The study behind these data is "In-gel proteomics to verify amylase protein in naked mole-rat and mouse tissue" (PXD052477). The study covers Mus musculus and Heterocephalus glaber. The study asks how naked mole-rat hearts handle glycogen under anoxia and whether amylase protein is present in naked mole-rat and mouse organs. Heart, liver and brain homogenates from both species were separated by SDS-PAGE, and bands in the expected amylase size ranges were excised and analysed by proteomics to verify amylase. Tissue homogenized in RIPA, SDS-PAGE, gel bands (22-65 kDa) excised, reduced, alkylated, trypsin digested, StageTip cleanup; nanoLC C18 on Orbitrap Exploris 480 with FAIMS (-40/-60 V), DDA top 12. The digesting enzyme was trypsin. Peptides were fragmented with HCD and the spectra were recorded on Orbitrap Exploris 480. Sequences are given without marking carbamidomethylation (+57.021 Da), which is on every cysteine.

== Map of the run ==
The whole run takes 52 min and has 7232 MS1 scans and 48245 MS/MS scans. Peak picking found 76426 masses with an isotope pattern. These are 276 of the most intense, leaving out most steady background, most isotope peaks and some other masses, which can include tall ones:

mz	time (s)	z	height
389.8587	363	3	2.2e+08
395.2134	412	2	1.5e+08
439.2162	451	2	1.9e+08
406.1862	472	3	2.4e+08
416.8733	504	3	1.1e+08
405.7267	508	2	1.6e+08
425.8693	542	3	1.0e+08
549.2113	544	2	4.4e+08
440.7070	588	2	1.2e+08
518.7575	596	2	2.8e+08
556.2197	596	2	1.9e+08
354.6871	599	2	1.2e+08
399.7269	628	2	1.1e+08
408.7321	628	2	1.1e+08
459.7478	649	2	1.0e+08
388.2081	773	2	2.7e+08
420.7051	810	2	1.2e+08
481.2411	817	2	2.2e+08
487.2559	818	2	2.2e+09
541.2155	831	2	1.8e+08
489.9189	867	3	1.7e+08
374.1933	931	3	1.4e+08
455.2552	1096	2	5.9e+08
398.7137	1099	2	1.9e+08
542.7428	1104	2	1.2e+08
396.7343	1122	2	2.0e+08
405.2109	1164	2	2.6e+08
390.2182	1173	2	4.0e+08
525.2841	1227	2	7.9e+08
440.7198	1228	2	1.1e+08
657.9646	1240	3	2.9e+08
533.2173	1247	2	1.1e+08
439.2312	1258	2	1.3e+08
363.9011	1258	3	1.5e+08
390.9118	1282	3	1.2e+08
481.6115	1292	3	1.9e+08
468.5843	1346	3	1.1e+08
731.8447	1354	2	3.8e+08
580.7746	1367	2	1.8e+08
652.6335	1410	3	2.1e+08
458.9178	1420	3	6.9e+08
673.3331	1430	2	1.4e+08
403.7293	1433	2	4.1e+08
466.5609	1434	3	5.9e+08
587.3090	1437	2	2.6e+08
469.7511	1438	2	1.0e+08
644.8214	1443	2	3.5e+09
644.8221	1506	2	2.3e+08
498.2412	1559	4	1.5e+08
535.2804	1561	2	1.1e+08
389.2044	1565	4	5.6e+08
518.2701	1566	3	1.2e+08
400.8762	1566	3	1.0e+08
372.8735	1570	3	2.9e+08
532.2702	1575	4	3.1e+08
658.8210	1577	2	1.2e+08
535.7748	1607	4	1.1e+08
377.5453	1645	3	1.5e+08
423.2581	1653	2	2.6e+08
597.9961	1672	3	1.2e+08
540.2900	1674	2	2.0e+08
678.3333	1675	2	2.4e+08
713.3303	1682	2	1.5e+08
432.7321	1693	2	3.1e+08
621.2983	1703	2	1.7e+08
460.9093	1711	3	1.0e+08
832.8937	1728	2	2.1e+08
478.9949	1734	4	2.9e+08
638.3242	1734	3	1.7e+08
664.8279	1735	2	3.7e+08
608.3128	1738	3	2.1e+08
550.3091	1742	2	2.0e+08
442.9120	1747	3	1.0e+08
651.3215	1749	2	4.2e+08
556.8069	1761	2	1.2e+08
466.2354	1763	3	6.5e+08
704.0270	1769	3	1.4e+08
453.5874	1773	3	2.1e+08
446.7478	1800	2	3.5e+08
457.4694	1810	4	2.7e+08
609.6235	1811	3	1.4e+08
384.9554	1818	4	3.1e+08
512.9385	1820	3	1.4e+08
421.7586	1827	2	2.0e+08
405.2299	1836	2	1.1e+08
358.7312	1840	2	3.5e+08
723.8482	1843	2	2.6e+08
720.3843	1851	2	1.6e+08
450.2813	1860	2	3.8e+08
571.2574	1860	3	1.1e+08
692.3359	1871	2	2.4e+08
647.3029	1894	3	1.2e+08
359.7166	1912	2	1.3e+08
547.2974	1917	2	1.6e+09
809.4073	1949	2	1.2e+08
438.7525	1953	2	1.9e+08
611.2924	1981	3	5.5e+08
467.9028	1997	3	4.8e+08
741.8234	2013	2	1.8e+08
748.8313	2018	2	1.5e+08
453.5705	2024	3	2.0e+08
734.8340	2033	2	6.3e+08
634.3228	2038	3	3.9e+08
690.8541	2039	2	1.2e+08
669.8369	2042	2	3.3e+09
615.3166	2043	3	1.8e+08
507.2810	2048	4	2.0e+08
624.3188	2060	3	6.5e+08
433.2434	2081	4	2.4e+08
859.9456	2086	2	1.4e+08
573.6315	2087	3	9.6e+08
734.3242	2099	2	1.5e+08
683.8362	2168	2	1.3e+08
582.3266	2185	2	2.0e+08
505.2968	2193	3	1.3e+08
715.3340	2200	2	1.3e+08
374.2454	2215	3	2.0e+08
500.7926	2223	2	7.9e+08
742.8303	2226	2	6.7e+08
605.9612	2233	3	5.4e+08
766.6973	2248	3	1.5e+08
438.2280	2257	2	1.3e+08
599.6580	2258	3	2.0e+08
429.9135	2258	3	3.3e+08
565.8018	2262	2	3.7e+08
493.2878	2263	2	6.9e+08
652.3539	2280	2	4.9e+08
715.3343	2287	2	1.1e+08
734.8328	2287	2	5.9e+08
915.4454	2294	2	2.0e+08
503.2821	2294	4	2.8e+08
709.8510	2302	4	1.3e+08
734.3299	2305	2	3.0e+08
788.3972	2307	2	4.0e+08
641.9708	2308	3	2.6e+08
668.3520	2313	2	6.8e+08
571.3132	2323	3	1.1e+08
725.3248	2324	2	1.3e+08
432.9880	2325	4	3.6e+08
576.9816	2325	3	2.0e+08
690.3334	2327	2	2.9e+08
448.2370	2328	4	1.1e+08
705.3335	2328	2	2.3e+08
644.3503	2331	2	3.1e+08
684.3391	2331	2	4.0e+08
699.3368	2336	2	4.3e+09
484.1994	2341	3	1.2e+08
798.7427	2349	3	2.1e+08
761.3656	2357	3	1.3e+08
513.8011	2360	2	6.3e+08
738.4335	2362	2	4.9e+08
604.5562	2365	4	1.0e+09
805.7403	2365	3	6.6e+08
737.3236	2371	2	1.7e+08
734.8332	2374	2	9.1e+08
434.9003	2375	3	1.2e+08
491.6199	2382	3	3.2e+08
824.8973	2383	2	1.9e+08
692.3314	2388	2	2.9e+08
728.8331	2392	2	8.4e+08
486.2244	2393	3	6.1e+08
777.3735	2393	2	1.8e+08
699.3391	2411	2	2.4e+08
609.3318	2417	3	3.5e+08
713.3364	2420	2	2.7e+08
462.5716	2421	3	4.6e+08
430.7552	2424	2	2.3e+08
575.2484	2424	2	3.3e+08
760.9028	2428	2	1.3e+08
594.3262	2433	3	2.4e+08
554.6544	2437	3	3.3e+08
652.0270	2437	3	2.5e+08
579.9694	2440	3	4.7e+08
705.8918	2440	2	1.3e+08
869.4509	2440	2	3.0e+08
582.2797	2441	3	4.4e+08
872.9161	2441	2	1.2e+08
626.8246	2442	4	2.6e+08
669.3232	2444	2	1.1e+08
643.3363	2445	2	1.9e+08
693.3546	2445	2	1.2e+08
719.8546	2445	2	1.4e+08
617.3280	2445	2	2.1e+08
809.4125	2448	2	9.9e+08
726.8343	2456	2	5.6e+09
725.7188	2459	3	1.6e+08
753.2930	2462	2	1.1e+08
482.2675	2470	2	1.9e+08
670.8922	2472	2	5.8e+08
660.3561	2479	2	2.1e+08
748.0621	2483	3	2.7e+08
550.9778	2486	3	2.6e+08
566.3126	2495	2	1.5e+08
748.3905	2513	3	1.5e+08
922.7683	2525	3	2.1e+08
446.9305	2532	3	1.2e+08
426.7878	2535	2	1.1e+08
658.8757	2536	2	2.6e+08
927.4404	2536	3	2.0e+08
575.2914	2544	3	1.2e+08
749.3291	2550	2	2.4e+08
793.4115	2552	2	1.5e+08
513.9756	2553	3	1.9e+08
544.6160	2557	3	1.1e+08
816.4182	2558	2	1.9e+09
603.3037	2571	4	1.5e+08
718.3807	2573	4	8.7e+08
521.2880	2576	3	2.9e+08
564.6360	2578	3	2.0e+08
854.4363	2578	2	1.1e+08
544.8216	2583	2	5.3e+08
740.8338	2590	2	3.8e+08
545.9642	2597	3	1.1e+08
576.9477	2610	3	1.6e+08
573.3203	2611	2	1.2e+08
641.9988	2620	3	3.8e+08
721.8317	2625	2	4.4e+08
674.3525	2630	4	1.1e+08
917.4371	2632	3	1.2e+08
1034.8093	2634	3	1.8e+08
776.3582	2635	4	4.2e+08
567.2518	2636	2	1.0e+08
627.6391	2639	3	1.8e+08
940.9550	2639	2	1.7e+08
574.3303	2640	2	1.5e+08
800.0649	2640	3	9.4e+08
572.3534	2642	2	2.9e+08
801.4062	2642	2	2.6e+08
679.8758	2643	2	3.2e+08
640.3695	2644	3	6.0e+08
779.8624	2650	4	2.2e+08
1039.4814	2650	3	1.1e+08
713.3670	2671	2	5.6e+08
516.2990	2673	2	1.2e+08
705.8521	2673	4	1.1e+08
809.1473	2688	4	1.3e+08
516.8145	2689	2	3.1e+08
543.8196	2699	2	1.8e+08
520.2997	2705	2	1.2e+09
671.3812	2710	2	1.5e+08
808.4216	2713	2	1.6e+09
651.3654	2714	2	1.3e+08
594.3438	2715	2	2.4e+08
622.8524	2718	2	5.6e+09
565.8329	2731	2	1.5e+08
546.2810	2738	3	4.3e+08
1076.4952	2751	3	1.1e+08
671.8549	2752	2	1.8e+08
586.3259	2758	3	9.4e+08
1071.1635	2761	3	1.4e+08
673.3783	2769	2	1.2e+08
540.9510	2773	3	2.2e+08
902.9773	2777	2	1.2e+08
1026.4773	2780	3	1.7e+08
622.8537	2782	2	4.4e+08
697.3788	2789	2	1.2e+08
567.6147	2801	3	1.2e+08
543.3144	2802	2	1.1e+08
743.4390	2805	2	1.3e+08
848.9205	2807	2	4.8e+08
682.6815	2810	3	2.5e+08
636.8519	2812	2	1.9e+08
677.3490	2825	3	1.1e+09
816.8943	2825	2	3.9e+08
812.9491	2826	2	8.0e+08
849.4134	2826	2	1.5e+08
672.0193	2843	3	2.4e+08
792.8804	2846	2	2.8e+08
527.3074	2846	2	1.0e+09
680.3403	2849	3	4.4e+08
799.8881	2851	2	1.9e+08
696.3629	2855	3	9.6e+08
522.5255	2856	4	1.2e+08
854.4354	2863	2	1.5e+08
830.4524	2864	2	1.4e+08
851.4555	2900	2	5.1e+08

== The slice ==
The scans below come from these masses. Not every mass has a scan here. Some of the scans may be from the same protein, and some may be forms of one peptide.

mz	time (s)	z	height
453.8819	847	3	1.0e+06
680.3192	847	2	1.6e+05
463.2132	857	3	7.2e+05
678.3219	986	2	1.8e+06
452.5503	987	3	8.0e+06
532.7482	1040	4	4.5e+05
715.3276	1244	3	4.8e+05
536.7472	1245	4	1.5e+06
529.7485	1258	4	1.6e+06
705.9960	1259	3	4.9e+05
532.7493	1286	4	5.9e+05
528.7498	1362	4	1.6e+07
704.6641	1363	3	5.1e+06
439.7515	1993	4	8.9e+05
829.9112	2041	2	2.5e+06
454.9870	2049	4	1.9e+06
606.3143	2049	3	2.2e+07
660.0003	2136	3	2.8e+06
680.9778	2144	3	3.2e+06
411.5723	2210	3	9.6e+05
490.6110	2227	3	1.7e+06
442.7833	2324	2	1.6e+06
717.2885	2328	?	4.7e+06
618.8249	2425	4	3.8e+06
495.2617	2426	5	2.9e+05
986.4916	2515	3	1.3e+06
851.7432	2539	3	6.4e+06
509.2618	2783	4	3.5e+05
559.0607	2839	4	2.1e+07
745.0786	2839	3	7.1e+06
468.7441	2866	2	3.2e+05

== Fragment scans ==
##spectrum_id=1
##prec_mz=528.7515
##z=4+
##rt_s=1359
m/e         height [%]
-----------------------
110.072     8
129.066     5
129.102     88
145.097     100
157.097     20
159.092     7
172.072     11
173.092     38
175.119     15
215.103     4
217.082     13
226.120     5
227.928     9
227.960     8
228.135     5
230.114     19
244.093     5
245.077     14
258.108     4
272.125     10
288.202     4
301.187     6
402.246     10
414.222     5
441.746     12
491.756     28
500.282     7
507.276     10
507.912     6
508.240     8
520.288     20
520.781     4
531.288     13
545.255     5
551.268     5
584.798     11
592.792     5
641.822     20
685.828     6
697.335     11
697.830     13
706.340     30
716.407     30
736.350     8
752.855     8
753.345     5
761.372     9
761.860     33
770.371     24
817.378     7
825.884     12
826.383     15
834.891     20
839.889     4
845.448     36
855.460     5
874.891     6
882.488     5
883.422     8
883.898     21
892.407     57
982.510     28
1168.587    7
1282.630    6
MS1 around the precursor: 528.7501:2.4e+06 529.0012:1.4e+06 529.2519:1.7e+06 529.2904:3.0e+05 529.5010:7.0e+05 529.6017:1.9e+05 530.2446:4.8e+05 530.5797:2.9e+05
Shortlist:
1. TAGVDEQENWHEGKENIR, very strong, 99%
Source protein: Cytosol aminopeptidase (LAP3, G5APR2, Heterocephalus glaber)
Peak annotations: [(175.119, "y1"), (288.202, "y2"), (402.246, "y3"), (531.288, "y4"), (716.407, "y6"), (845.448, "y7"), (982.510, "y8"), (491.756, "y8++"), (1168.587, "y9"), (584.798, "y9++"), (1282.630, "y10"), (641.822, "y10++"), (706.340, "y11++"), (770.371, "y12++"), (834.891, "y13++"), (892.407, "y14++"), (173.092, "b2"), (230.114, "b3"), (414.222, "y7-H2O++"), (697.335, "y11-H2O++"), (697.830, "y11-NH3++"), (761.372, "y12-H2O++"), (761.860, "y12-NH3++"), (825.884, "y13-H2O++"), (826.383, "y13-NH3++"), (883.898, "y14-NH3++"), (145.097, "a2"), (129.066, "int AG"), (129.102, "int GV-CO"), (157.097, "int GV"), (215.103, "int VD"), (217.082, "int DE-CO"), (228.135, "int NI"), (244.093, "int EN"), (245.077, "int DE"), (258.108, "int EQ"), (272.125, "int GVD"), (110.072, "immonium H"), (159.092, "immonium W")]

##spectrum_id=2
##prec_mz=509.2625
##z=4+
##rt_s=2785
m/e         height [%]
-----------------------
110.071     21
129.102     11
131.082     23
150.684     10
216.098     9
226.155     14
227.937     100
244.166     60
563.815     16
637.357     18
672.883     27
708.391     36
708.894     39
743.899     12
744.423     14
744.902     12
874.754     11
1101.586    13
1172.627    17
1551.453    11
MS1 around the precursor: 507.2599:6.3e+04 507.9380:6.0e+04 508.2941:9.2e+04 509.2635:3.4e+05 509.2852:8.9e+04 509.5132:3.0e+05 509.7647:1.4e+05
Shortlist:
1. SAGACTAAAFLREFVTHPK, strong, 90%
Source protein: Cytosol aminopeptidase (LAP3, G5APR2, Heterocephalus glaber)
Peak annotations: [(244.166, "y2"), (563.815, "y9++"), (637.357, "y10++"), (708.391, "y12++"), (216.098, "b3"), (129.102, "y1-H2O"), (226.155, "y2-H2O"), (131.082, "a2"), (110.071, "immonium H"), (708.894, "y12++ M+1")]

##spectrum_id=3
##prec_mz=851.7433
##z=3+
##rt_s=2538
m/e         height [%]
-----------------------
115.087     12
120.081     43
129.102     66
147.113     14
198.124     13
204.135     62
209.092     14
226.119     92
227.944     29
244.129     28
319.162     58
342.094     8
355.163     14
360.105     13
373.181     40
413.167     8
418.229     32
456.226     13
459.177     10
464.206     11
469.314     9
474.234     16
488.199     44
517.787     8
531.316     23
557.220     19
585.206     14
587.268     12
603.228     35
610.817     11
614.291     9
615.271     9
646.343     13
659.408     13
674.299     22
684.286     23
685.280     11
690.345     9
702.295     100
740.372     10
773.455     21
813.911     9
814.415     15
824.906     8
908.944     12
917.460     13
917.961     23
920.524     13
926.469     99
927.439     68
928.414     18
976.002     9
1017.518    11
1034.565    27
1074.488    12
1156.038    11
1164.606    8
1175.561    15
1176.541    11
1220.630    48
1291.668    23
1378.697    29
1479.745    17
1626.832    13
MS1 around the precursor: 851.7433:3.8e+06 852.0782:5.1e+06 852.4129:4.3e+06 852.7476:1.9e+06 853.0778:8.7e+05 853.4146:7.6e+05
Shortlist:
1. DKEDDVPQFTSAGENFNKLVDGK, very strong, 99%
Source protein: Cytosol aminopeptidase (LAP3, G5APR2, Heterocephalus glaber)
Peak annotations: [(147.113, "y1"), (204.135, "y2"), (319.162, "y3"), (418.229, "y4"), (531.316, "y5"), (659.408, "y6"), (773.455, "y7"), (920.524, "y8"), (1034.565, "y9"), (517.787, "y9++"), (1220.630, "y11"), (610.817, "y11++"), (1291.668, "y12"), (646.343, "y12++"), (1378.697, "y13"), (1479.745, "y14"), (740.372, "y14++"), (1626.832, "y15"), (813.911, "y15++"), (926.469, "y17++"), (976.002, "y18++"), (244.129, "b2"), (488.199, "b4"), (603.228, "b5"), (702.295, "b6"), (464.206, "b8++"), (1074.488, "b9"), (1175.561, "b21++"), (129.102, "y1-H2O"), (917.460, "y17-H2O++"), (917.961, "y17-NH3++"), (226.119, "b2-H2O"), (355.163, "b3-H2O"), (684.286, "b6-H2O"), (674.299, "a6"), (342.094, "int EDD-H2O"), (360.105, "int EDD"), (474.234, "int PQFT"), (120.081, "immonium F"), (814.415, "y15++ M+1")]

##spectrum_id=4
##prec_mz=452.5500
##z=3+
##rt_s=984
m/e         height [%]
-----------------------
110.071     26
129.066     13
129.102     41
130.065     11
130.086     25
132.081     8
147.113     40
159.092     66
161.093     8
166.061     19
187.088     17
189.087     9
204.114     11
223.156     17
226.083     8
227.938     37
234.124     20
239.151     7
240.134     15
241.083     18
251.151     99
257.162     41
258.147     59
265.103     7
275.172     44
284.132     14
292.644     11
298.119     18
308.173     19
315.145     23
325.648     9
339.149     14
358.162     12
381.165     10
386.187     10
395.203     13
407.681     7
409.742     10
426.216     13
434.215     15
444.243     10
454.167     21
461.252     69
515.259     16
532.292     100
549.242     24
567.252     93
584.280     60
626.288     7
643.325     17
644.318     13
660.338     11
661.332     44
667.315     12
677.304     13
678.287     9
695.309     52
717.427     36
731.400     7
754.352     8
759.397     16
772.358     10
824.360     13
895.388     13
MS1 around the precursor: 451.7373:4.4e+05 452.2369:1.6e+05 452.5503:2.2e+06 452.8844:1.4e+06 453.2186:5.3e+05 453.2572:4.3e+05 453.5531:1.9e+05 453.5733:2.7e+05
Shortlist:
1. LHGSGDQEAWQK, very strong, 99%
Source protein: Cytosol aminopeptidase (LAP3, G5APR2, Heterocephalus glaber)
Peak annotations: [(147.113, "y1"), (275.172, "y2"), (461.252, "y3"), (532.292, "y4"), (661.332, "y5"), (251.151, "b2"), (308.173, "b3"), (395.203, "b4"), (567.252, "b6"), (284.132, "b6++"), (695.309, "b7"), (824.360, "b8"), (895.388, "b9"), (129.102, "y1-H2O"), (130.086, "y1-NH3"), (257.162, "y2-H2O"), (258.147, "y2-NH3"), (515.259, "y4-NH3"), (643.325, "y5-H2O"), (772.358, "y6-NH3"), (386.187, "y6-H2O++"), (434.215, "b5-H2O"), (549.242, "b6-H2O"), (677.304, "b7-H2O"), (678.287, "b7-NH3"), (339.149, "b7-H2O++"), (223.156, "a2"), (667.315, "a7"), (315.145, "int WQ"), (110.071, "immonium H"), (159.092, "immonium W")]

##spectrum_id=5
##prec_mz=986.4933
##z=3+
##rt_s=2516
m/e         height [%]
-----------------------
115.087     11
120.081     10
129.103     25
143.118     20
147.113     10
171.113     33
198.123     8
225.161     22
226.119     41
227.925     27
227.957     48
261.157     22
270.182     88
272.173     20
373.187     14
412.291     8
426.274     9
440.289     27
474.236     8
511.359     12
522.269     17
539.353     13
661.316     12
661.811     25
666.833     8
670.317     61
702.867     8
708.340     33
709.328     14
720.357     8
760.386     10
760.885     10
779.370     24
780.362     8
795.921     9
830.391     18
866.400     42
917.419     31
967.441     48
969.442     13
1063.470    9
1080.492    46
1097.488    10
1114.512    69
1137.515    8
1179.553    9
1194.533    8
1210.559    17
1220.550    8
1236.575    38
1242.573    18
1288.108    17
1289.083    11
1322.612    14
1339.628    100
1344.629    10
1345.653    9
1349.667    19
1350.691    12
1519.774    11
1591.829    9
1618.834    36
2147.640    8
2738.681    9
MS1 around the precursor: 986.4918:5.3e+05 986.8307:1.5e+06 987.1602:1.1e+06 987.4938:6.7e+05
Shortlist:
1. GLVLGVYSKDKEDDVPQFTSAGENFNK, very strong, 99%
Source protein: Cytosol aminopeptidase (LAP3, G5APR2, Heterocephalus glaber)
Peak annotations: [(147.113, "y1"), (261.157, "y2"), (522.269, "y4"), (708.340, "y6"), (779.370, "y7"), (866.400, "y8"), (967.441, "y9"), (1114.512, "y10"), (1242.573, "y11"), (1339.628, "y12"), (670.317, "y12++"), (1288.108, "y23++"), (1344.629, "y24++"), (171.113, "b2"), (270.182, "b3"), (440.289, "b5"), (539.353, "b6"), (702.867, "b13++"), (1519.774, "b14"), (760.386, "b14++"), (1618.834, "b15"), (129.103, "y1-H2O"), (1097.488, "y10-NH3"), (1322.612, "y12-NH3"), (661.316, "y12-H2O++"), (661.811, "y12-NH3++"), (143.118, "a2"), (412.291, "a5"), (511.359, "a6"), (198.123, "int PQ-CO"), (226.119, "int PQ"), (373.187, "int PQF"), (474.236, "int PQFT"), (120.081, "immonium F"), (760.885, "b14++ M+1")]

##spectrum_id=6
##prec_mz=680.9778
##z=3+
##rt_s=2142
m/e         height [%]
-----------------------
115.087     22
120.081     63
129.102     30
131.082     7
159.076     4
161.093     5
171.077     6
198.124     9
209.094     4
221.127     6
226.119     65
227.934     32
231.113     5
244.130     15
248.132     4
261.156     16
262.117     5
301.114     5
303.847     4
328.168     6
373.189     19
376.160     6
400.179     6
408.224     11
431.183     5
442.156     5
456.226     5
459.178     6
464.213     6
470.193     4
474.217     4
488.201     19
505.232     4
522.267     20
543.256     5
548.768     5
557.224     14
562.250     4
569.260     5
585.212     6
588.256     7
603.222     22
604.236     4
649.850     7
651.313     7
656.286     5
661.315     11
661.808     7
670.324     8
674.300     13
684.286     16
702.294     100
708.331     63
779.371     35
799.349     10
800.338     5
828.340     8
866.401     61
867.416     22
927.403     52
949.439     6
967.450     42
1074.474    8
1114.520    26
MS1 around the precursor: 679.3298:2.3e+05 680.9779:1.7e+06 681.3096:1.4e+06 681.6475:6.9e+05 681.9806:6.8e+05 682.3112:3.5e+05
Against scan 3, this peptide measures about 512.30 Da lighter. Shared peaks include scan 3's b2, b4, b5, b6, b8++ and b9. Moved by the same mass: scan 3's y7 to 261.156 (y2 here), y8 to 408.224 (y3 here), y9 to 522.267 (y4 here), y11 to 708.331 (y6 here), y12 to 779.371 (y7 here).
Shortlist:
1. DKEDDVPQFTSAGENFNK, very strong, 99%
Source protein: Cytosol aminopeptidase (LAP3, G5APR2, Heterocephalus glaber)
Peak annotations: [(261.156, "y2"), (131.082, "y2++"), (408.224, "y3"), (522.267, "y4"), (651.313, "y5"), (708.331, "y6"), (779.371, "y7"), (866.401, "y8"), (967.450, "y9"), (1114.520, "y10"), (670.324, "y12++"), (244.130, "b2"), (488.201, "b4"), (603.222, "b5"), (702.294, "b6"), (799.349, "b7"), (400.179, "b7++"), (927.403, "b8"), (464.213, "b8++"), (1074.474, "b9"), (588.256, "b10++"), (129.102, "y1-H2O"), (949.439, "y9-H2O"), (661.315, "y12-H2O++"), (661.808, "y12-NH3++"), (226.119, "b2-H2O"), (470.193, "b4-H2O"), (585.212, "b5-H2O"), (684.286, "b6-H2O"), (674.300, "a6"), (159.076, "int SA"), (262.117, "int NF"), (301.114, "int GEN"), (373.189, "int PQF"), (376.160, "int NFN"), (120.081, "immonium F")]

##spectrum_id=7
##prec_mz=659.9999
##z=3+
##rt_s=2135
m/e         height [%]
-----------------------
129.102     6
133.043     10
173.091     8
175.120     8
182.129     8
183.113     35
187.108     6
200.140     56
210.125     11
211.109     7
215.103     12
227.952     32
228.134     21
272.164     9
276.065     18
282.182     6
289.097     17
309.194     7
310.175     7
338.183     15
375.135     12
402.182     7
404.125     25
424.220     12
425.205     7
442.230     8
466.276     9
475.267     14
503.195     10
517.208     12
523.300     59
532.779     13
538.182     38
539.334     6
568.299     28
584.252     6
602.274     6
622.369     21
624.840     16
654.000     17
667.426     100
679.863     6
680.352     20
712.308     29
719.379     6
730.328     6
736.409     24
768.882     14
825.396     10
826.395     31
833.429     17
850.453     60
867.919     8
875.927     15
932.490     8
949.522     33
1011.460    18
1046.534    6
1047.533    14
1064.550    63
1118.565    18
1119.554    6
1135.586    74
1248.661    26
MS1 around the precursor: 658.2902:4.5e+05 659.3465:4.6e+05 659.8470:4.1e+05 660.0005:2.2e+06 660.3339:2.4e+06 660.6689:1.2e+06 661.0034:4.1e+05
Shortlist:
1. QVVDCQLADVNNVGKYR, very strong, 99%
Source protein: Cytosol aminopeptidase (LAP3, G5APR2, Heterocephalus glaber)
Peak annotations: [(175.120, "y1"), (338.183, "y2"), (466.276, "y3"), (523.300, "y4"), (622.369, "y5"), (736.409, "y6"), (850.453, "y7"), (949.522, "y8"), (475.267, "y8++"), (1064.550, "y9"), (532.779, "y9++"), (1135.586, "y10"), (568.299, "y10++"), (1248.661, "y11"), (624.840, "y11++"), (768.882, "y13++"), (826.395, "y14++"), (875.927, "y15++"), (228.134, "b2"), (442.230, "b4"), (730.328, "b6"), (719.379, "y6-NH3"), (833.429, "y7-NH3"), (932.490, "y8-NH3"), (1046.534, "y9-H2O"), (1047.533, "y9-NH3"), (1118.565, "y10-NH3"), (679.863, "y12-H2O++"), (680.352, "y12-NH3++"), (210.125, "b2-H2O"), (211.109, "b2-NH3"), (309.194, "b3-H2O"), (310.175, "b3-NH3"), (424.220, "b4-H2O"), (425.205, "b4-NH3"), (584.252, "b5-H2O"), (712.308, "b6-H2O"), (825.396, "b7-H2O"), (1011.460, "b9-H2O"), (200.140, "a2"), (654.000, "parent-H2O+++"), (187.108, "int VD-CO"), (215.103, "int VD"), (276.065, "int DC"), (289.097, "int CQ"), (375.135, "int VDC"), (402.182, "int CQL"), (404.125, "int DCQ"), (503.195, "int VDCQ"), (517.208, "int DCQL"), (133.043, "immonium C(cam)")]

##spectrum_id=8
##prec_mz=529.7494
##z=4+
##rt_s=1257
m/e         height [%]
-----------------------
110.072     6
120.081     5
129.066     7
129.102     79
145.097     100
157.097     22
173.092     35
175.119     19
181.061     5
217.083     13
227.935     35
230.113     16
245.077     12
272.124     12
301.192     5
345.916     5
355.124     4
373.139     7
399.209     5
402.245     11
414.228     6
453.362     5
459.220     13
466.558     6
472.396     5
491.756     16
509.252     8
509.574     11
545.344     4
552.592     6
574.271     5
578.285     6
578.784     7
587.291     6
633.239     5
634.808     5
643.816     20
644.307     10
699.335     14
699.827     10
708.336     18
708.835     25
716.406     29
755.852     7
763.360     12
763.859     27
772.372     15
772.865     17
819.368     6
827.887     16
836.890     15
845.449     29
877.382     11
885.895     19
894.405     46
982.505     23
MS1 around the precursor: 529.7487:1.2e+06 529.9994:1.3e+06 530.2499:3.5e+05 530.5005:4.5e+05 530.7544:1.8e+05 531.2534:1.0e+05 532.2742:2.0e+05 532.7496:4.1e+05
Against scan 1, this peptide measures about 3.99 Da heavier. The peaks in common include that scan's b2, b3, y1, y3, y6, y7, y8 and y8++. Shifted by that mass, divided by the ion's charge: scan 1's y10++ to 643.816, y11++ to 708.336, y12++ to 772.372, y13++ to 836.890, y14++ to 894.405.
Shortlist:
1. TAGVDEQENW[+3.9949]HEGKENIR, strong, 90%
Source protein: Cytosol aminopeptidase (LAP3, G5APR2, Heterocephalus glaber)
Peak annotations: [(175.119, "y1"), (402.245, "y3"), (716.406, "y6"), (845.449, "y7"), (982.505, "y8"), (491.756, "y8++"), (643.816, "y10++"), (708.336, "y11++"), (772.372, "y12++"), (836.890, "y13++"), (894.405, "y14++"), (173.092, "b2"), (230.113, "b3"), (578.285, "y9-NH3++"), (634.808, "y10-H2O++"), (699.335, "y11-H2O++"), (699.827, "y11-NH3++"), (763.360, "y12-H2O++"), (763.859, "y12-NH3++"), (827.887, "y13-H2O++"), (885.895, "y14-NH3++"), (145.097, "a2"), (129.066, "int AG"), (129.102, "int GV-CO"), (157.097, "int GV"), (217.083, "int DE-CO"), (245.077, "int DE"), (272.124, "int GVD"), (110.072, "immonium H"), (578.784, "y9-NH3++ M+1"), (708.835, "y11++ M+1")]

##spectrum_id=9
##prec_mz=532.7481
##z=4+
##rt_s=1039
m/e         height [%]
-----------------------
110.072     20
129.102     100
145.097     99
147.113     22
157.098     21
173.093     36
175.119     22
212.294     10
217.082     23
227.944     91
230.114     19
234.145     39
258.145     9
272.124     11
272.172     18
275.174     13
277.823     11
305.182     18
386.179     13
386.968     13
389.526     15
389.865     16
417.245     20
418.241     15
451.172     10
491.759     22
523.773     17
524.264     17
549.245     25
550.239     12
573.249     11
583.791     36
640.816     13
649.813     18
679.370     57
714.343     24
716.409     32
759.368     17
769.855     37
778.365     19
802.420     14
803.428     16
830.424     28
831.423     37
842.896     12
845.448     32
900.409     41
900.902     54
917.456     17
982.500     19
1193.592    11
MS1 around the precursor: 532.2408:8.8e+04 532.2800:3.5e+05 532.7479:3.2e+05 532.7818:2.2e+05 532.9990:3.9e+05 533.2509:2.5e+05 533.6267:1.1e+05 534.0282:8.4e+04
Relative to scan 1, the neutral mass is about 15.99 Da heavier. Recurring here: that scan's b2, b3, y1, y6, y7, y8 and y8++. Moved by the same mass, divided by the ion's charge: scan 1's y10++ to 649.813, y11++ to 714.343, y12++ to 778.365, y13++ to 842.896, y14++ to 900.409.
Shortlist:
1. TAGVDEQENW[+15.9949]HEGKENIR, moderate, 75%
Source protein: Cytosol aminopeptidase (LAP3, G5APR2, Heterocephalus glaber), if the peptide is right
Peak annotations: [(175.119, "y1"), (716.409, "y6"), (845.448, "y7"), (982.500, "y8"), (491.759, "y8++"), (649.813, "y10++"), (714.343, "y11++"), (778.365, "y12++"), (842.896, "y13++"), (900.409, "y14++"), (173.093, "b2"), (230.114, "b3"), (573.249, "b6"), (583.791, "y9-H2O++"), (640.816, "y10-H2O++"), (769.855, "y12-NH3++"), (145.097, "a2"), (272.124, "int GVD"), (110.072, "immonium H")]

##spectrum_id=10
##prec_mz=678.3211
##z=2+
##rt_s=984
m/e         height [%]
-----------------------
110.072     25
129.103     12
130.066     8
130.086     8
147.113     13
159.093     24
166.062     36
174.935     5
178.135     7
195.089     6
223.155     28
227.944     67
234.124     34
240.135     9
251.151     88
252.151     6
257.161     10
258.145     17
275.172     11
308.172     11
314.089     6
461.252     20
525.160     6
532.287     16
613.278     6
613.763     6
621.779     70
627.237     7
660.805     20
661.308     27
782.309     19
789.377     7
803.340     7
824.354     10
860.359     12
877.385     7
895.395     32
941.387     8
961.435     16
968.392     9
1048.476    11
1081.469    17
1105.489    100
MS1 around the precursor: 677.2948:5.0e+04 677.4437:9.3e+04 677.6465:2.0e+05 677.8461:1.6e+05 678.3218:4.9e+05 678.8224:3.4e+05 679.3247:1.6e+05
Same neutral mass as scan 4, in a different charge state and at about the same time. Shared peaks include that scan's b2, b3, b8, b9, y1, y2, y3 and y4.
Shortlist:
1. LHGSGDQEAWQK, very strong, 99%
Source protein: Cytosol aminopeptidase (LAP3, G5APR2, Heterocephalus glaber)
Peak annotations: [(147.113, "y1"), (275.172, "y2"), (461.252, "y3"), (532.287, "y4"), (961.435, "y8"), (1048.476, "y9"), (1105.489, "y10"), (621.779, "y11++"), (251.151, "b2"), (308.172, "b3"), (824.354, "b8"), (895.395, "b9"), (1081.469, "b10"), (129.103, "y1-H2O"), (130.086, "y1-NH3"), (257.161, "y2-H2O"), (258.145, "y2-NH3"), (877.385, "b9-H2O"), (223.155, "a2"), (195.089, "int HG"), (110.072, "immonium H"), (159.093, "immonium W")]

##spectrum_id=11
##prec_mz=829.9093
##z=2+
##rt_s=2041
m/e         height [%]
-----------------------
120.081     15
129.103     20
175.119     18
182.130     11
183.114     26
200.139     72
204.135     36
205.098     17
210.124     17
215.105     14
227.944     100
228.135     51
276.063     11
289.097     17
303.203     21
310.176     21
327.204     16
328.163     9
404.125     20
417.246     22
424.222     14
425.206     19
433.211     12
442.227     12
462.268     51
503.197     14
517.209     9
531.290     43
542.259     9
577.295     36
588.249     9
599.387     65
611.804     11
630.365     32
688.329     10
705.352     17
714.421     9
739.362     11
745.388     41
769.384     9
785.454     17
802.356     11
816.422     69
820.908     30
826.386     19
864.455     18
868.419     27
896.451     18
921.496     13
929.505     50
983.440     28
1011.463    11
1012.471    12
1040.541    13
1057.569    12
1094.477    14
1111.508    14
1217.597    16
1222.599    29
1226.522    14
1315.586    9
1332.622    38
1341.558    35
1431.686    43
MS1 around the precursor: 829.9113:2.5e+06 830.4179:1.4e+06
Against scan 7, the neutral mass is about 319.17 Da lighter. The peaks in common include that scan's b2 and b4. Moved by the same mass: scan 7's y5 to 303.203 (y3 here), y6 to 417.246 (y4 here), y7 to 531.290 (y5 here), y9 to 745.388 (y7 here), y10 to 816.422 (y8 here).
Shortlist:
1. QVVDCQLADVNNVGK, strong, 90%
Source protein: Cytosol aminopeptidase (LAP3, G5APR2, Heterocephalus glaber)
Peak annotations: [(204.135, "y2"), (303.203, "y3"), (417.246, "y4"), (531.290, "y5"), (745.388, "y7"), (816.422, "y8"), (929.505, "y9"), (1057.569, "y10"), (1217.597, "y11"), (1332.622, "y12"), (1431.686, "y13"), (228.135, "b2"), (327.204, "b3"), (442.227, "b4"), (129.103, "y1-H2O"), (1040.541, "y10-NH3"), (1315.586, "y12-NH3"), (210.124, "b2-H2O"), (310.176, "b3-NH3"), (424.222, "b4-H2O"), (425.206, "b4-NH3"), (1011.463, "b9-H2O"), (1111.508, "b10-NH3"), (200.139, "a2"), (820.908, "parent-H2O++"), (215.105, "int VD"), (276.063, "int DC"), (289.097, "int CQ"), (328.163, "int VNN"), (404.125, "int DCQ"), (517.209, "int DCQL"), (1012.471, "b9-H2O M+1")]

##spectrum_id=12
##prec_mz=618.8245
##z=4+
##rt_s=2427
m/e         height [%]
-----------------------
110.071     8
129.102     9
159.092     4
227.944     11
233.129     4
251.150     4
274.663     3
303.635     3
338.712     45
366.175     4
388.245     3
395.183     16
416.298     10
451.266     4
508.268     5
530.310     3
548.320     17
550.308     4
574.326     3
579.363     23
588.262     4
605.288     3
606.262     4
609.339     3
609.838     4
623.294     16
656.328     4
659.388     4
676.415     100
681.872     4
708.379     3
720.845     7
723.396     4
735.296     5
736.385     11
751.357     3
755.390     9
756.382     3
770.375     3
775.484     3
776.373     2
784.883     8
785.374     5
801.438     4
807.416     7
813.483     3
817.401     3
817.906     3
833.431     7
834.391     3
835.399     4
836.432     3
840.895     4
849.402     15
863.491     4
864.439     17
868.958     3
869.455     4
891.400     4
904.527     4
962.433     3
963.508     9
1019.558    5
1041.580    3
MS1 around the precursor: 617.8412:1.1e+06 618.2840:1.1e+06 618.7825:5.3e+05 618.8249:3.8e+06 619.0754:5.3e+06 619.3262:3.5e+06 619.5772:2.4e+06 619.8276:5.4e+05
Shortlist:
1. WAHLDIAGVM[+15.9949]TNKDEVPYLRK, very strong, 99%
Source protein: Cytosol aminopeptidase (LAP3, G5APR2, Heterocephalus glaber)
Peak annotations: [(416.298, "y3"), (579.363, "y4"), (676.415, "y5"), (338.712, "y5++"), (775.484, "y6"), (388.245, "y6++"), (904.527, "y7"), (1019.558, "y8"), (574.326, "y9++"), (681.872, "y11++"), (755.390, "y12++"), (833.431, "y14++"), (868.958, "y15++"), (395.183, "b3"), (508.268, "b4"), (623.294, "b5"), (736.385, "b6"), (807.416, "b7"), (864.439, "b8"), (963.508, "b9"), (784.883, "b14++"), (849.402, "b15++"), (129.102, "y1-H2O"), (659.388, "y5-NH3"), (723.396, "y12-CH4SO++"), (801.438, "y14-CH4SO++"), (605.288, "b5-H2O"), (776.373, "b14-NH3++"), (840.895, "b15-NH3++"), (251.150, "int HL"), (366.175, "int HLD"), (530.310, "int PYLR"), (110.071, "immonium H"), (159.092, "immonium W"), (869.455, "y15++ M+1")]

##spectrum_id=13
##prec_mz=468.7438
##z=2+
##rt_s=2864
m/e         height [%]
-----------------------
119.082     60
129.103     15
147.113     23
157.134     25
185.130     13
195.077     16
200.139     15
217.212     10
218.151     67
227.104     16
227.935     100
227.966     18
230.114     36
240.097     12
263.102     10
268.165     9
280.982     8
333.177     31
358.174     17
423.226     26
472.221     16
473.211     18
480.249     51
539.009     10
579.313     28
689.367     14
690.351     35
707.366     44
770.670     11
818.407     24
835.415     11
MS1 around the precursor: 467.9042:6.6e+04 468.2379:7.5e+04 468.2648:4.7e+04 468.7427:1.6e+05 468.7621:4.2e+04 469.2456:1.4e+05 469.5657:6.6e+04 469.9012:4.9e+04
Shortlist:
1. TQQVFDAK, very strong, 99%
Source protein: Tubulin beta-5 chain (Tubb5, P99024, Mus musculus)
Peak annotations: [(147.113, "y1"), (218.151, "y2"), (333.177, "y3"), (480.249, "y4"), (579.313, "y5"), (707.366, "y6"), (835.415, "y7"), (230.114, "b2"), (358.174, "b3"), (129.103, "y1-H2O"), (200.139, "y2-H2O"), (689.367, "y6-H2O"), (690.351, "y6-NH3"), (818.407, "y7-NH3"), (263.102, "int FD")]

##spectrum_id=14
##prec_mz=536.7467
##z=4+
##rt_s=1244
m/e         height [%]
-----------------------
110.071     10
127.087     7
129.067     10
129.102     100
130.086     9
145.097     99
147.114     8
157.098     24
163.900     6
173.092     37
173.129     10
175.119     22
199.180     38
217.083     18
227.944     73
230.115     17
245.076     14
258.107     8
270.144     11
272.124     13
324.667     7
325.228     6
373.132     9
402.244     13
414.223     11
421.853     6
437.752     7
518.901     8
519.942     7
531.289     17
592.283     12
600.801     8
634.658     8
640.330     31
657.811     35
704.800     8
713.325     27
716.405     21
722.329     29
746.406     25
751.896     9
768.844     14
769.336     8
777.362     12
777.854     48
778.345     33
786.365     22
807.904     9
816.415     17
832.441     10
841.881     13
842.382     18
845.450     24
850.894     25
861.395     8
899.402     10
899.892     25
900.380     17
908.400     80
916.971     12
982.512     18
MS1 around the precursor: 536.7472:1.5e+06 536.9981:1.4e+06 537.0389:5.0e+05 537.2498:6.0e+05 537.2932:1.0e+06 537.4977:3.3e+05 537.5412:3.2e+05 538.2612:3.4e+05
Compared with scan 1, this peptide measures about 31.98 Da heavier. Recurring here: scan 1's b2, b3, y1, y3, y4, y6, y7 and y8. Shifted by that mass, divided by the ion's charge: that scan's y9++ to 600.801, y10++ to 657.811, y11++ to 722.329, y12++ to 786.365, y13++ to 850.894.
Shortlist:
1. TAGVDEQENW[+31.9898]HEGKENIR, strong, 90%
Source protein: Cytosol aminopeptidase (LAP3, G5APR2, Heterocephalus glaber)
Peak annotations: [(175.119, "y1"), (402.244, "y3"), (531.289, "y4"), (716.405, "y6"), (845.450, "y7"), (982.512, "y8"), (600.801, "y9++"), (657.811, "y10++"), (722.329, "y11++"), (786.365, "y12++"), (850.894, "y13++"), (908.400, "y14++"), (173.092, "b2"), (230.115, "b3"), (414.223, "y7-H2O++"), (592.283, "y9-NH3++"), (713.325, "y11-H2O++"), (777.362, "y12-H2O++"), (777.854, "y12-NH3++"), (841.881, "y13-H2O++"), (842.382, "y13-NH3++"), (899.402, "y14-H2O++"), (899.892, "y14-NH3++"), (145.097, "a2"), (129.067, "int AG"), (129.102, "int GV-CO"), (157.098, "int GV"), (217.083, "int DE-CO"), (245.076, "int DE"), (258.107, "int EQ"), (272.124, "int GVD"), (110.071, "immonium H")]

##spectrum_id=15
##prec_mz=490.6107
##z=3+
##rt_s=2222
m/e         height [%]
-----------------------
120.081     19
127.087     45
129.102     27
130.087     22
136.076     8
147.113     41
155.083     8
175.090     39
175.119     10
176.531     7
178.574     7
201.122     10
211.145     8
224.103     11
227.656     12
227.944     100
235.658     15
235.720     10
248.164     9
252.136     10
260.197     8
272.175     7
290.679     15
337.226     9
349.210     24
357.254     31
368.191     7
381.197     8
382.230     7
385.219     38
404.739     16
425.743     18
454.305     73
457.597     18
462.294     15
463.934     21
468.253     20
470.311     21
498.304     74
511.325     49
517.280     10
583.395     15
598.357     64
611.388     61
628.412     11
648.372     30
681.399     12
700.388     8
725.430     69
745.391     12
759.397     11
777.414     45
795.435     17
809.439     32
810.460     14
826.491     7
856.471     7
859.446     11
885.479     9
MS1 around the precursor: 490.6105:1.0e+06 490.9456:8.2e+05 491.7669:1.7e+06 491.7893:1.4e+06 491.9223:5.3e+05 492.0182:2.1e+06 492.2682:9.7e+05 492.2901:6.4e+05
Shortlist:
1. LRDILNM[+15.9949]SGPPLK, very strong, 99%
Source protein: Cytosol aminopeptidase (LAP3, G5APR2, Heterocephalus glaber)
Peak annotations: [(147.113, "y1"), (260.197, "y2"), (357.254, "y3"), (454.305, "y4"), (227.656, "y4++"), (511.325, "y5"), (598.357, "y6"), (745.391, "y7"), (859.446, "y8"), (385.219, "b3"), (498.304, "b4"), (611.388, "b5"), (725.430, "b6"), (129.102, "y1-H2O"), (130.087, "y1-NH3"), (290.679, "y6-H2O++"), (681.399, "y7-CH4SO"), (795.435, "y8-CH4SO"), (127.087, "b2-NH3++"), (368.191, "b3-NH3"), (470.311, "a4"), (583.395, "a5"), (155.083, "int GP"), (211.145, "int PL"), (252.136, "int GPP")]

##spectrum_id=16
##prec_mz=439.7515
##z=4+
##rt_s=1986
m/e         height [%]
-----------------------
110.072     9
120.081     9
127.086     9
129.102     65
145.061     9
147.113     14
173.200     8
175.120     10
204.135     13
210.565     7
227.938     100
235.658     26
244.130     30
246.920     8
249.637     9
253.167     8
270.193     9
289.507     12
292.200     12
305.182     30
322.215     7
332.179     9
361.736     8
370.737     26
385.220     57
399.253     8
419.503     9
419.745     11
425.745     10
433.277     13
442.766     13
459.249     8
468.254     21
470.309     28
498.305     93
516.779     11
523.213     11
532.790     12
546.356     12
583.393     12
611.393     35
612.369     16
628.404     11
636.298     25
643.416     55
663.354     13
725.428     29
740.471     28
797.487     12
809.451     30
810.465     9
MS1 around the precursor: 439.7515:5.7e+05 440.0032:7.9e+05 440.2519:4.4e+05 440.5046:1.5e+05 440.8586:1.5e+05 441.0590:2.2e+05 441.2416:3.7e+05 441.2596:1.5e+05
Compared with scan 15, this peptide measures about 286.17 Da heavier. The peaks in common include scan 15's b3, b4, b5, b6 and y1. Shifted by that mass, divided by the ion's charge: that scan's y2 to 546.356 (y5 here), y3 to 643.416 (y6 here), y4 to 740.471 (y7 here), y4++ to 370.737 (y7++ here), y5 to 797.487 (y8 here).
Shortlist:
1. LRDILNM[+15.9949]SGPPLKTGK, very strong, 99%
Source protein: Cytosol aminopeptidase (LAP3, G5APR2, Heterocephalus glaber)
Peak annotations: [(147.113, "y1"), (204.135, "y2"), (305.182, "y3"), (433.277, "y4"), (546.356, "y5"), (643.416, "y6"), (322.215, "y6++"), (740.471, "y7"), (370.737, "y7++"), (797.487, "y8"), (399.253, "y8++"), (442.766, "y9++"), (270.193, "b2"), (385.220, "b3"), (498.305, "b4"), (611.393, "b5"), (725.428, "b6"), (129.102, "y1-H2O"), (361.736, "y7-H2O++"), (253.167, "b2-NH3"), (127.086, "b2-NH3++"), (470.309, "a4"), (583.393, "a5"), (145.061, "int SG")]

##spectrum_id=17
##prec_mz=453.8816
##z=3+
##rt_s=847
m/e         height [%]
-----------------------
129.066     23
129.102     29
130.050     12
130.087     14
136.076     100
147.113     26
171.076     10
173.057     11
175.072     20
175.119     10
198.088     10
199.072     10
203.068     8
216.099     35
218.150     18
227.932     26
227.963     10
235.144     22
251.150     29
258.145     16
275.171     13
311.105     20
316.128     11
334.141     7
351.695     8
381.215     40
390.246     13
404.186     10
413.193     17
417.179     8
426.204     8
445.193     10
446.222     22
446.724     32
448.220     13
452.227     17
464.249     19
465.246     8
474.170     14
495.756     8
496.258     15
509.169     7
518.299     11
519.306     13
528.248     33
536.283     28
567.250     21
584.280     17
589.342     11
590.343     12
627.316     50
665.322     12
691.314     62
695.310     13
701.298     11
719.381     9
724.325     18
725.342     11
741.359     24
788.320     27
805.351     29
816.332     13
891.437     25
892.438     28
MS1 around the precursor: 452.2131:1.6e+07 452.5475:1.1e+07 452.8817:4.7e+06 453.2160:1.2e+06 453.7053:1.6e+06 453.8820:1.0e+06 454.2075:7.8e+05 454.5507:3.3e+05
Compared with scan 4, the neutral mass is about 3.99 Da heavier. The peaks in common include that scan's b2, b6, b7, y1 and y2. Moved by the same mass: that scan's y3 to 465.246, y4 to 536.283, y5 to 665.322.
Shortlist:
1. LHGSGDQEAW[+3.9949]QK, strong, 90%
Source protein: Cytosol aminopeptidase (LAP3, G5APR2, Heterocephalus glaber)
Peak annotations: [(147.113, "y1"), (275.171, "y2"), (465.246, "y3"), (536.283, "y4"), (665.322, "y5"), (251.150, "b2"), (452.227, "b5"), (567.250, "b6"), (695.310, "b7"), (129.102, "y1-H2O"), (130.087, "y1-NH3"), (258.145, "y2-NH3"), (448.220, "y3-NH3")]

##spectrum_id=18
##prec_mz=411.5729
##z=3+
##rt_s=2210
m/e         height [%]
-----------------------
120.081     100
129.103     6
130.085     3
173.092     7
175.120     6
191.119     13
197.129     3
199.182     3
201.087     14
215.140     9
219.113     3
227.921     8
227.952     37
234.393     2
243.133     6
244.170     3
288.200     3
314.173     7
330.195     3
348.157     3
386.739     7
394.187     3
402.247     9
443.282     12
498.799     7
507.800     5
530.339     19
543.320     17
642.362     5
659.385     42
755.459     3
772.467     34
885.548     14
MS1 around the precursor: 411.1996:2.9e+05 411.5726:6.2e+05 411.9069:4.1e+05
Shortlist:
1. FAEIIEKNLR, very strong, 99%
Source protein: Cytosol aminopeptidase (LAP3, G5APR2, Heterocephalus glaber)
Peak annotations: [(175.120, "y1"), (288.200, "y2"), (402.247, "y3"), (530.339, "y4"), (659.385, "y5"), (330.195, "y5++"), (772.467, "y6"), (386.739, "y6++"), (885.548, "y7"), (443.282, "y7++"), (507.800, "y8++"), (543.320, "y9++"), (219.113, "b2"), (348.157, "b3"), (642.362, "y5-NH3"), (498.799, "y8-H2O++"), (191.119, "a2"), (173.092, "int AE-CO"), (201.087, "int AE"), (215.140, "int EI-CO"), (243.133, "int EI"), (314.173, "int AEI"), (120.081, "immonium F")]

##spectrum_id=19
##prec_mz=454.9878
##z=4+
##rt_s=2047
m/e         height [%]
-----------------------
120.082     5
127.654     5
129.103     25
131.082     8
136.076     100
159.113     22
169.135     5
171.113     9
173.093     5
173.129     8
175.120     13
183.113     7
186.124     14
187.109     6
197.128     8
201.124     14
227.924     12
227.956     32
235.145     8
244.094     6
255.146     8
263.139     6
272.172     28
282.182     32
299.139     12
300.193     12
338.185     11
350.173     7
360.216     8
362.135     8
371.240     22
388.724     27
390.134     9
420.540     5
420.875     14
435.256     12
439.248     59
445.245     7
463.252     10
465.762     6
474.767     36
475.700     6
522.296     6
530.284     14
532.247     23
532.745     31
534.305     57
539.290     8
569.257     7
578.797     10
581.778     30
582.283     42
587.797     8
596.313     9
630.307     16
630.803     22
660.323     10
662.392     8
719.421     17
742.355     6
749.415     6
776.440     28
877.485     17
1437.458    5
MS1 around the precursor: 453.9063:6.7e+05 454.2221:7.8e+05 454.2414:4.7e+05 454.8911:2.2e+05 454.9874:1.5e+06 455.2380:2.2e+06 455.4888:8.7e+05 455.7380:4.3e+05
Shortlist:
1. ISVYYNEATGGKYVPR, very strong, 99%
Source protein: Tubulin beta-5 chain (Tubb5, P99024, Mus musculus)
Peak annotations: [(175.120, "y1"), (272.172, "y2"), (371.240, "y3"), (186.124, "y3++"), (534.305, "y4"), (662.392, "y5"), (719.421, "y6"), (360.216, "y6++"), (776.440, "y7"), (388.724, "y7++"), (877.485, "y8"), (439.248, "y8++"), (474.767, "y9++"), (539.290, "y10++"), (596.313, "y11++"), (201.124, "b2"), (300.193, "b3"), (463.252, "b4"), (255.146, "y2-NH3"), (465.762, "y9-H2O++"), (530.284, "y10-H2O++"), (587.797, "y11-NH3++"), (183.113, "b2-H2O"), (282.182, "b3-H2O"), (445.245, "b4-H2O"), (173.129, "a2"), (159.113, "int SV-CO"), (169.135, "int VP-CO"), (173.093, "int AT"), (187.109, "int SV"), (197.128, "int VP"), (235.145, "int VY-CO"), (244.094, "int NE"), (263.139, "int VY"), (350.173, "int SVY"), (136.076, "immonium Y")]

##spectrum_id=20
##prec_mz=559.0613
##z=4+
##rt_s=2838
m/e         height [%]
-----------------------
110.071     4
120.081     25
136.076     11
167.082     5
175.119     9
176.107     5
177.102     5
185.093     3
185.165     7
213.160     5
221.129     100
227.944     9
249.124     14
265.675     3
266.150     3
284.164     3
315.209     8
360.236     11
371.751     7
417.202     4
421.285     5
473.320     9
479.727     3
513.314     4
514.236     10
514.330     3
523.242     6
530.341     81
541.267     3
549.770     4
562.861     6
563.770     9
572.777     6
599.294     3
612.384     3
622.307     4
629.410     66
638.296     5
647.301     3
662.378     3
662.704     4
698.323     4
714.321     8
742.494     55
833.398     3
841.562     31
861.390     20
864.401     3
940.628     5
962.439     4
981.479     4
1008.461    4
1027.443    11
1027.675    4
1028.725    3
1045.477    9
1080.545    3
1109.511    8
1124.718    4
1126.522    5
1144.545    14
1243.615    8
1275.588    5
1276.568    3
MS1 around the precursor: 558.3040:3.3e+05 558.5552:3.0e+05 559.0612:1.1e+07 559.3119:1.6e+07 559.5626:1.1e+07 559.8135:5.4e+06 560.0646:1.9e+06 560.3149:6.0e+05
Shortlist:
1. TFYGLHQDFPSVVLVGLGKR, very strong, 99%
Source protein: Cytosol aminopeptidase (LAP3, G5APR2, Heterocephalus glaber)
Peak annotations: [(175.119, "y1"), (360.236, "y3"), (473.320, "y4"), (530.341, "y5"), (265.675, "y5++"), (629.410, "y6"), (315.209, "y6++"), (742.494, "y7"), (371.751, "y7++"), (841.562, "y8"), (421.285, "y8++"), (940.628, "y9"), (1124.718, "y11"), (562.861, "y11++"), (249.124, "b2"), (962.439, "b8"), (1109.511, "b9"), (647.301, "b11++"), (513.314, "y5-NH3"), (612.384, "y6-NH3"), (1275.588, "b11-H2O"), (1276.568, "b11-NH3"), (638.296, "b11-H2O++"), (221.129, "a2"), (167.082, "int PS-H2O"), (185.093, "int PS"), (185.165, "int VL-CO"), (213.160, "int VL"), (266.150, "int PSV-H2O"), (284.164, "int PSV"), (110.071, "immonium H"), (120.081, "immonium F"), (136.076, "immonium Y")]

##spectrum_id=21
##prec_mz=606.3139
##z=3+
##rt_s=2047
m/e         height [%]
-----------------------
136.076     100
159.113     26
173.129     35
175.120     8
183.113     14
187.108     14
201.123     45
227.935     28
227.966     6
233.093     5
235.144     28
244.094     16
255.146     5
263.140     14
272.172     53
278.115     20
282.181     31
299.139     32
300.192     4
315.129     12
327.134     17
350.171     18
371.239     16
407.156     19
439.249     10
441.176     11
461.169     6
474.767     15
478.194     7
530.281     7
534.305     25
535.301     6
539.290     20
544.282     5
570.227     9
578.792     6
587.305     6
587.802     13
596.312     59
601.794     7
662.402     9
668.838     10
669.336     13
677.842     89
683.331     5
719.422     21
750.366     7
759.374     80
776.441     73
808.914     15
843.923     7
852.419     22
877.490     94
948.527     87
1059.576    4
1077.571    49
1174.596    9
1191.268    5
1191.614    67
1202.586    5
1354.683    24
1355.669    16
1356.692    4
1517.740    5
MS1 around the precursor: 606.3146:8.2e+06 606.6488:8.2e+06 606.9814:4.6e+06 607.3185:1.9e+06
The same neutral mass as scan 19, in a different charge state and at about the same time. Shared peaks include that scan's y5, y6, y7, y8, y8++, y9++, y10++ and y11++.
Shortlist:
1. ISVYYNEATGGKYVPR, very strong, 99%
Source protein: Tubulin beta-5 chain (Tubb5, P99024, Mus musculus)
Peak annotations: [(175.120, "y1"), (272.172, "y2"), (371.239, "y3"), (534.305, "y4"), (662.402, "y5"), (719.422, "y6"), (776.441, "y7"), (877.490, "y8"), (439.249, "y8++"), (948.527, "y9"), (474.767, "y9++"), (1077.571, "y10"), (539.290, "y10++"), (1191.614, "y11"), (596.312, "y11++"), (1354.683, "y12"), (677.842, "y12++"), (1517.740, "y13"), (759.374, "y13++"), (808.914, "y14++"), (852.419, "y15++"), (201.123, "b2"), (300.192, "b3"), (255.146, "y2-NH3"), (530.281, "y10-H2O++"), (1174.596, "y11-NH3"), (587.305, "y11-H2O++"), (587.802, "y11-NH3++"), (668.838, "y12-H2O++"), (669.336, "y12-NH3++"), (750.366, "y13-H2O++"), (183.113, "b2-H2O"), (282.181, "b3-H2O"), (173.129, "a2"), (159.113, "int SV-CO"), (187.108, "int SV"), (235.144, "int VY-CO"), (244.094, "int NE"), (263.140, "int VY"), (278.115, "int YN"), (299.139, "int YY-CO"), (315.129, "int NEA"), (327.134, "int YY"), (350.171, "int SVY"), (407.156, "int YNE"), (441.176, "int YYN"), (478.194, "int YNEA"), (136.076, "immonium Y")]

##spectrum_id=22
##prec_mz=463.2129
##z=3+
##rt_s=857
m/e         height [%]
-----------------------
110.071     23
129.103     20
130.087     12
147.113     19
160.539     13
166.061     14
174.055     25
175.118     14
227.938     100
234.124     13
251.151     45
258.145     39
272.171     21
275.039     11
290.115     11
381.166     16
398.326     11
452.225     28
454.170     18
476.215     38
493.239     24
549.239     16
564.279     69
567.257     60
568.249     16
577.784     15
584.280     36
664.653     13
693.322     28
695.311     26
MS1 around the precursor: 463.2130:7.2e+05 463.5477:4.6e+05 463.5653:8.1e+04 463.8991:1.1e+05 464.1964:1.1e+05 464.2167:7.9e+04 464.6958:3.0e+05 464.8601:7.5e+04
Against scan 4, this peptide measures about 31.99 Da heavier. Recurring here: scan 4's b2, b6, b7 and y1. Shifted by that mass: scan 4's y3 to 493.239, y4 to 564.279, y5 to 693.322.
Shortlist:
1. LHGSGDQEAW[+31.9898]QK, strong, 90%
Source protein: Cytosol aminopeptidase (LAP3, G5APR2, Heterocephalus glaber)
Peak annotations: [(147.113, "y1"), (493.239, "y3"), (564.279, "y4"), (693.322, "y5"), (251.151, "b2"), (452.225, "b5"), (567.257, "b6"), (695.311, "b7"), (129.103, "y1-H2O"), (130.087, "y1-NH3"), (258.145, "y2-NH3"), (476.215, "y3-NH3"), (549.239, "b6-H2O"), (290.115, "int AW[+31.9898]"), (110.071, "immonium H")]

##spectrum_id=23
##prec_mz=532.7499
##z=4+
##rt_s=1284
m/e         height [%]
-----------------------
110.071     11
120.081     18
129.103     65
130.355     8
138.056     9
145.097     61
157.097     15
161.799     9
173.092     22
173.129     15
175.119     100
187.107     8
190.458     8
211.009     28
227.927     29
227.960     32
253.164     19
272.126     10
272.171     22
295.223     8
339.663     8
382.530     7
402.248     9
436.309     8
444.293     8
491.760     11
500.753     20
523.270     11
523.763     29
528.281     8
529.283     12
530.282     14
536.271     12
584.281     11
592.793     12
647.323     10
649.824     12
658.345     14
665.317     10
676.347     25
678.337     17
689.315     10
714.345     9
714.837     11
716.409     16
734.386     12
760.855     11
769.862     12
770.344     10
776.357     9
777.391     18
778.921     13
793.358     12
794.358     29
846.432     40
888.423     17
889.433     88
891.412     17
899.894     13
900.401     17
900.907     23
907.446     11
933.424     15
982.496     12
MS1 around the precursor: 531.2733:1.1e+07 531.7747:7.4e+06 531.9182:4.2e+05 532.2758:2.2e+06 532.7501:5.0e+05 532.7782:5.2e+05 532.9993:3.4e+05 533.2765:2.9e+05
Relative to scan 1, this peptide measures about 15.99 Da heavier. The peaks in common include that scan's b2, y1, y3, y6, y8 and y8++. Moved by the same mass, divided by the ion's charge: that scan's y9++ to 592.793, y10++ to 649.824, y11++ to 714.345, y14++ to 900.401.
Shortlist:
1. TAGVDEQENW[+15.9949]HEGKENIR, strong, 90%
Source protein: Cytosol aminopeptidase (LAP3, G5APR2, Heterocephalus glaber)
Peak annotations: [(175.119, "y1"), (402.248, "y3"), (716.409, "y6"), (982.496, "y8"), (491.760, "y8++"), (592.793, "y9++"), (649.824, "y10++"), (714.345, "y11++"), (900.401, "y14++"), (173.092, "b2"), (584.281, "y9-NH3++"), (769.862, "y12-NH3++"), (891.412, "y14-H2O++"), (145.097, "a2"), (272.126, "int GVD"), (110.071, "immonium H"), (900.907, "y14++ M+1")]

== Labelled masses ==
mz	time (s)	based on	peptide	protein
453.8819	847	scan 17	LHGSGDQEAW[+3.9949]QK	LAP3
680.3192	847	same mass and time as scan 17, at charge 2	LHGSGDQEAW[+3.9949]QK	LAP3
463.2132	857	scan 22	LHGSGDQEAW[+31.9898]QK	LAP3
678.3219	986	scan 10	LHGSGDQEAWQK	LAP3
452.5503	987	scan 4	LHGSGDQEAWQK	LAP3
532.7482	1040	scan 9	TAGVDEQENW[+15.9949]HEGKENIR (uncertain)	LAP3, if the peptide is right
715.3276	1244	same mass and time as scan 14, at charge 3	TAGVDEQENW[+31.9898]HEGKENIR	LAP3
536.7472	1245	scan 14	TAGVDEQENW[+31.9898]HEGKENIR	LAP3
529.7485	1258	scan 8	TAGVDEQENW[+3.9949]HEGKENIR	LAP3
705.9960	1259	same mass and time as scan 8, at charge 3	TAGVDEQENW[+3.9949]HEGKENIR	LAP3
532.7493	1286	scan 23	TAGVDEQENW[+15.9949]HEGKENIR	LAP3
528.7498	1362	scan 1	TAGVDEQENWHEGKENIR	LAP3
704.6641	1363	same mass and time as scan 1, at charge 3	TAGVDEQENWHEGKENIR	LAP3
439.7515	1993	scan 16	LRDILNM[+15.9949]SGPPLKTGK	LAP3
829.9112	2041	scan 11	QVVDCQLADVNNVGK	LAP3
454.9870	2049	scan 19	ISVYYNEATGGKYVPR	Tubb5
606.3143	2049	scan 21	ISVYYNEATGGKYVPR	Tubb5
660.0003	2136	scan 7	QVVDCQLADVNNVGKYR	LAP3
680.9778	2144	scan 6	DKEDDVPQFTSAGENFNK	LAP3
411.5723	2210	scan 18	FAEIIEKNLR	LAP3
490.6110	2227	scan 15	LRDILNM[+15.9949]SGPPLK	LAP3
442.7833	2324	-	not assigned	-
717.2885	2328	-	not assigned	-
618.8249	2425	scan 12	WAHLDIAGVM[+15.9949]TNKDEVPYLRK	LAP3
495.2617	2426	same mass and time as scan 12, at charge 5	WAHLDIAGVM[+15.9949]TNKDEVPYLRK	LAP3
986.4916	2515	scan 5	GLVLGVYSKDKEDDVPQFTSAGENFNK	LAP3
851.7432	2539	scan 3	DKEDDVPQFTSAGENFNKLVDGK	LAP3
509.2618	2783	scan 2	SAGACTAAAFLREFVTHPK	LAP3
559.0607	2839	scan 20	TFYGLHQDFPSVVLVGLGKR	LAP3
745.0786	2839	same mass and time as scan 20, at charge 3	TFYGLHQDFPSVVLVGLGKR	LAP3
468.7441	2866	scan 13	TQQVFDAK	Tubb5

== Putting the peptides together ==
- Scans 1, 2, 3, 4, 5, 6, 7, 8, 10, 11, 12, 14, 15, 16, 17, 18, 20, 22 and 23: 13 peptides of Cytosol aminopeptidase (LAP3, G5APR2, Heterocephalus glaber). These scans cover residues 35-82, 85-122, 177-188, 215-224 and 441-497 of its 519 residues. Scan 9 may belong here too.
- Scans 13, 19 and 21: 2 peptides of Tubulin beta-5 chain (Tubb5, P99024, Mus musculus). These scans cover residues 47-62 and 290-297 of its 444 residues.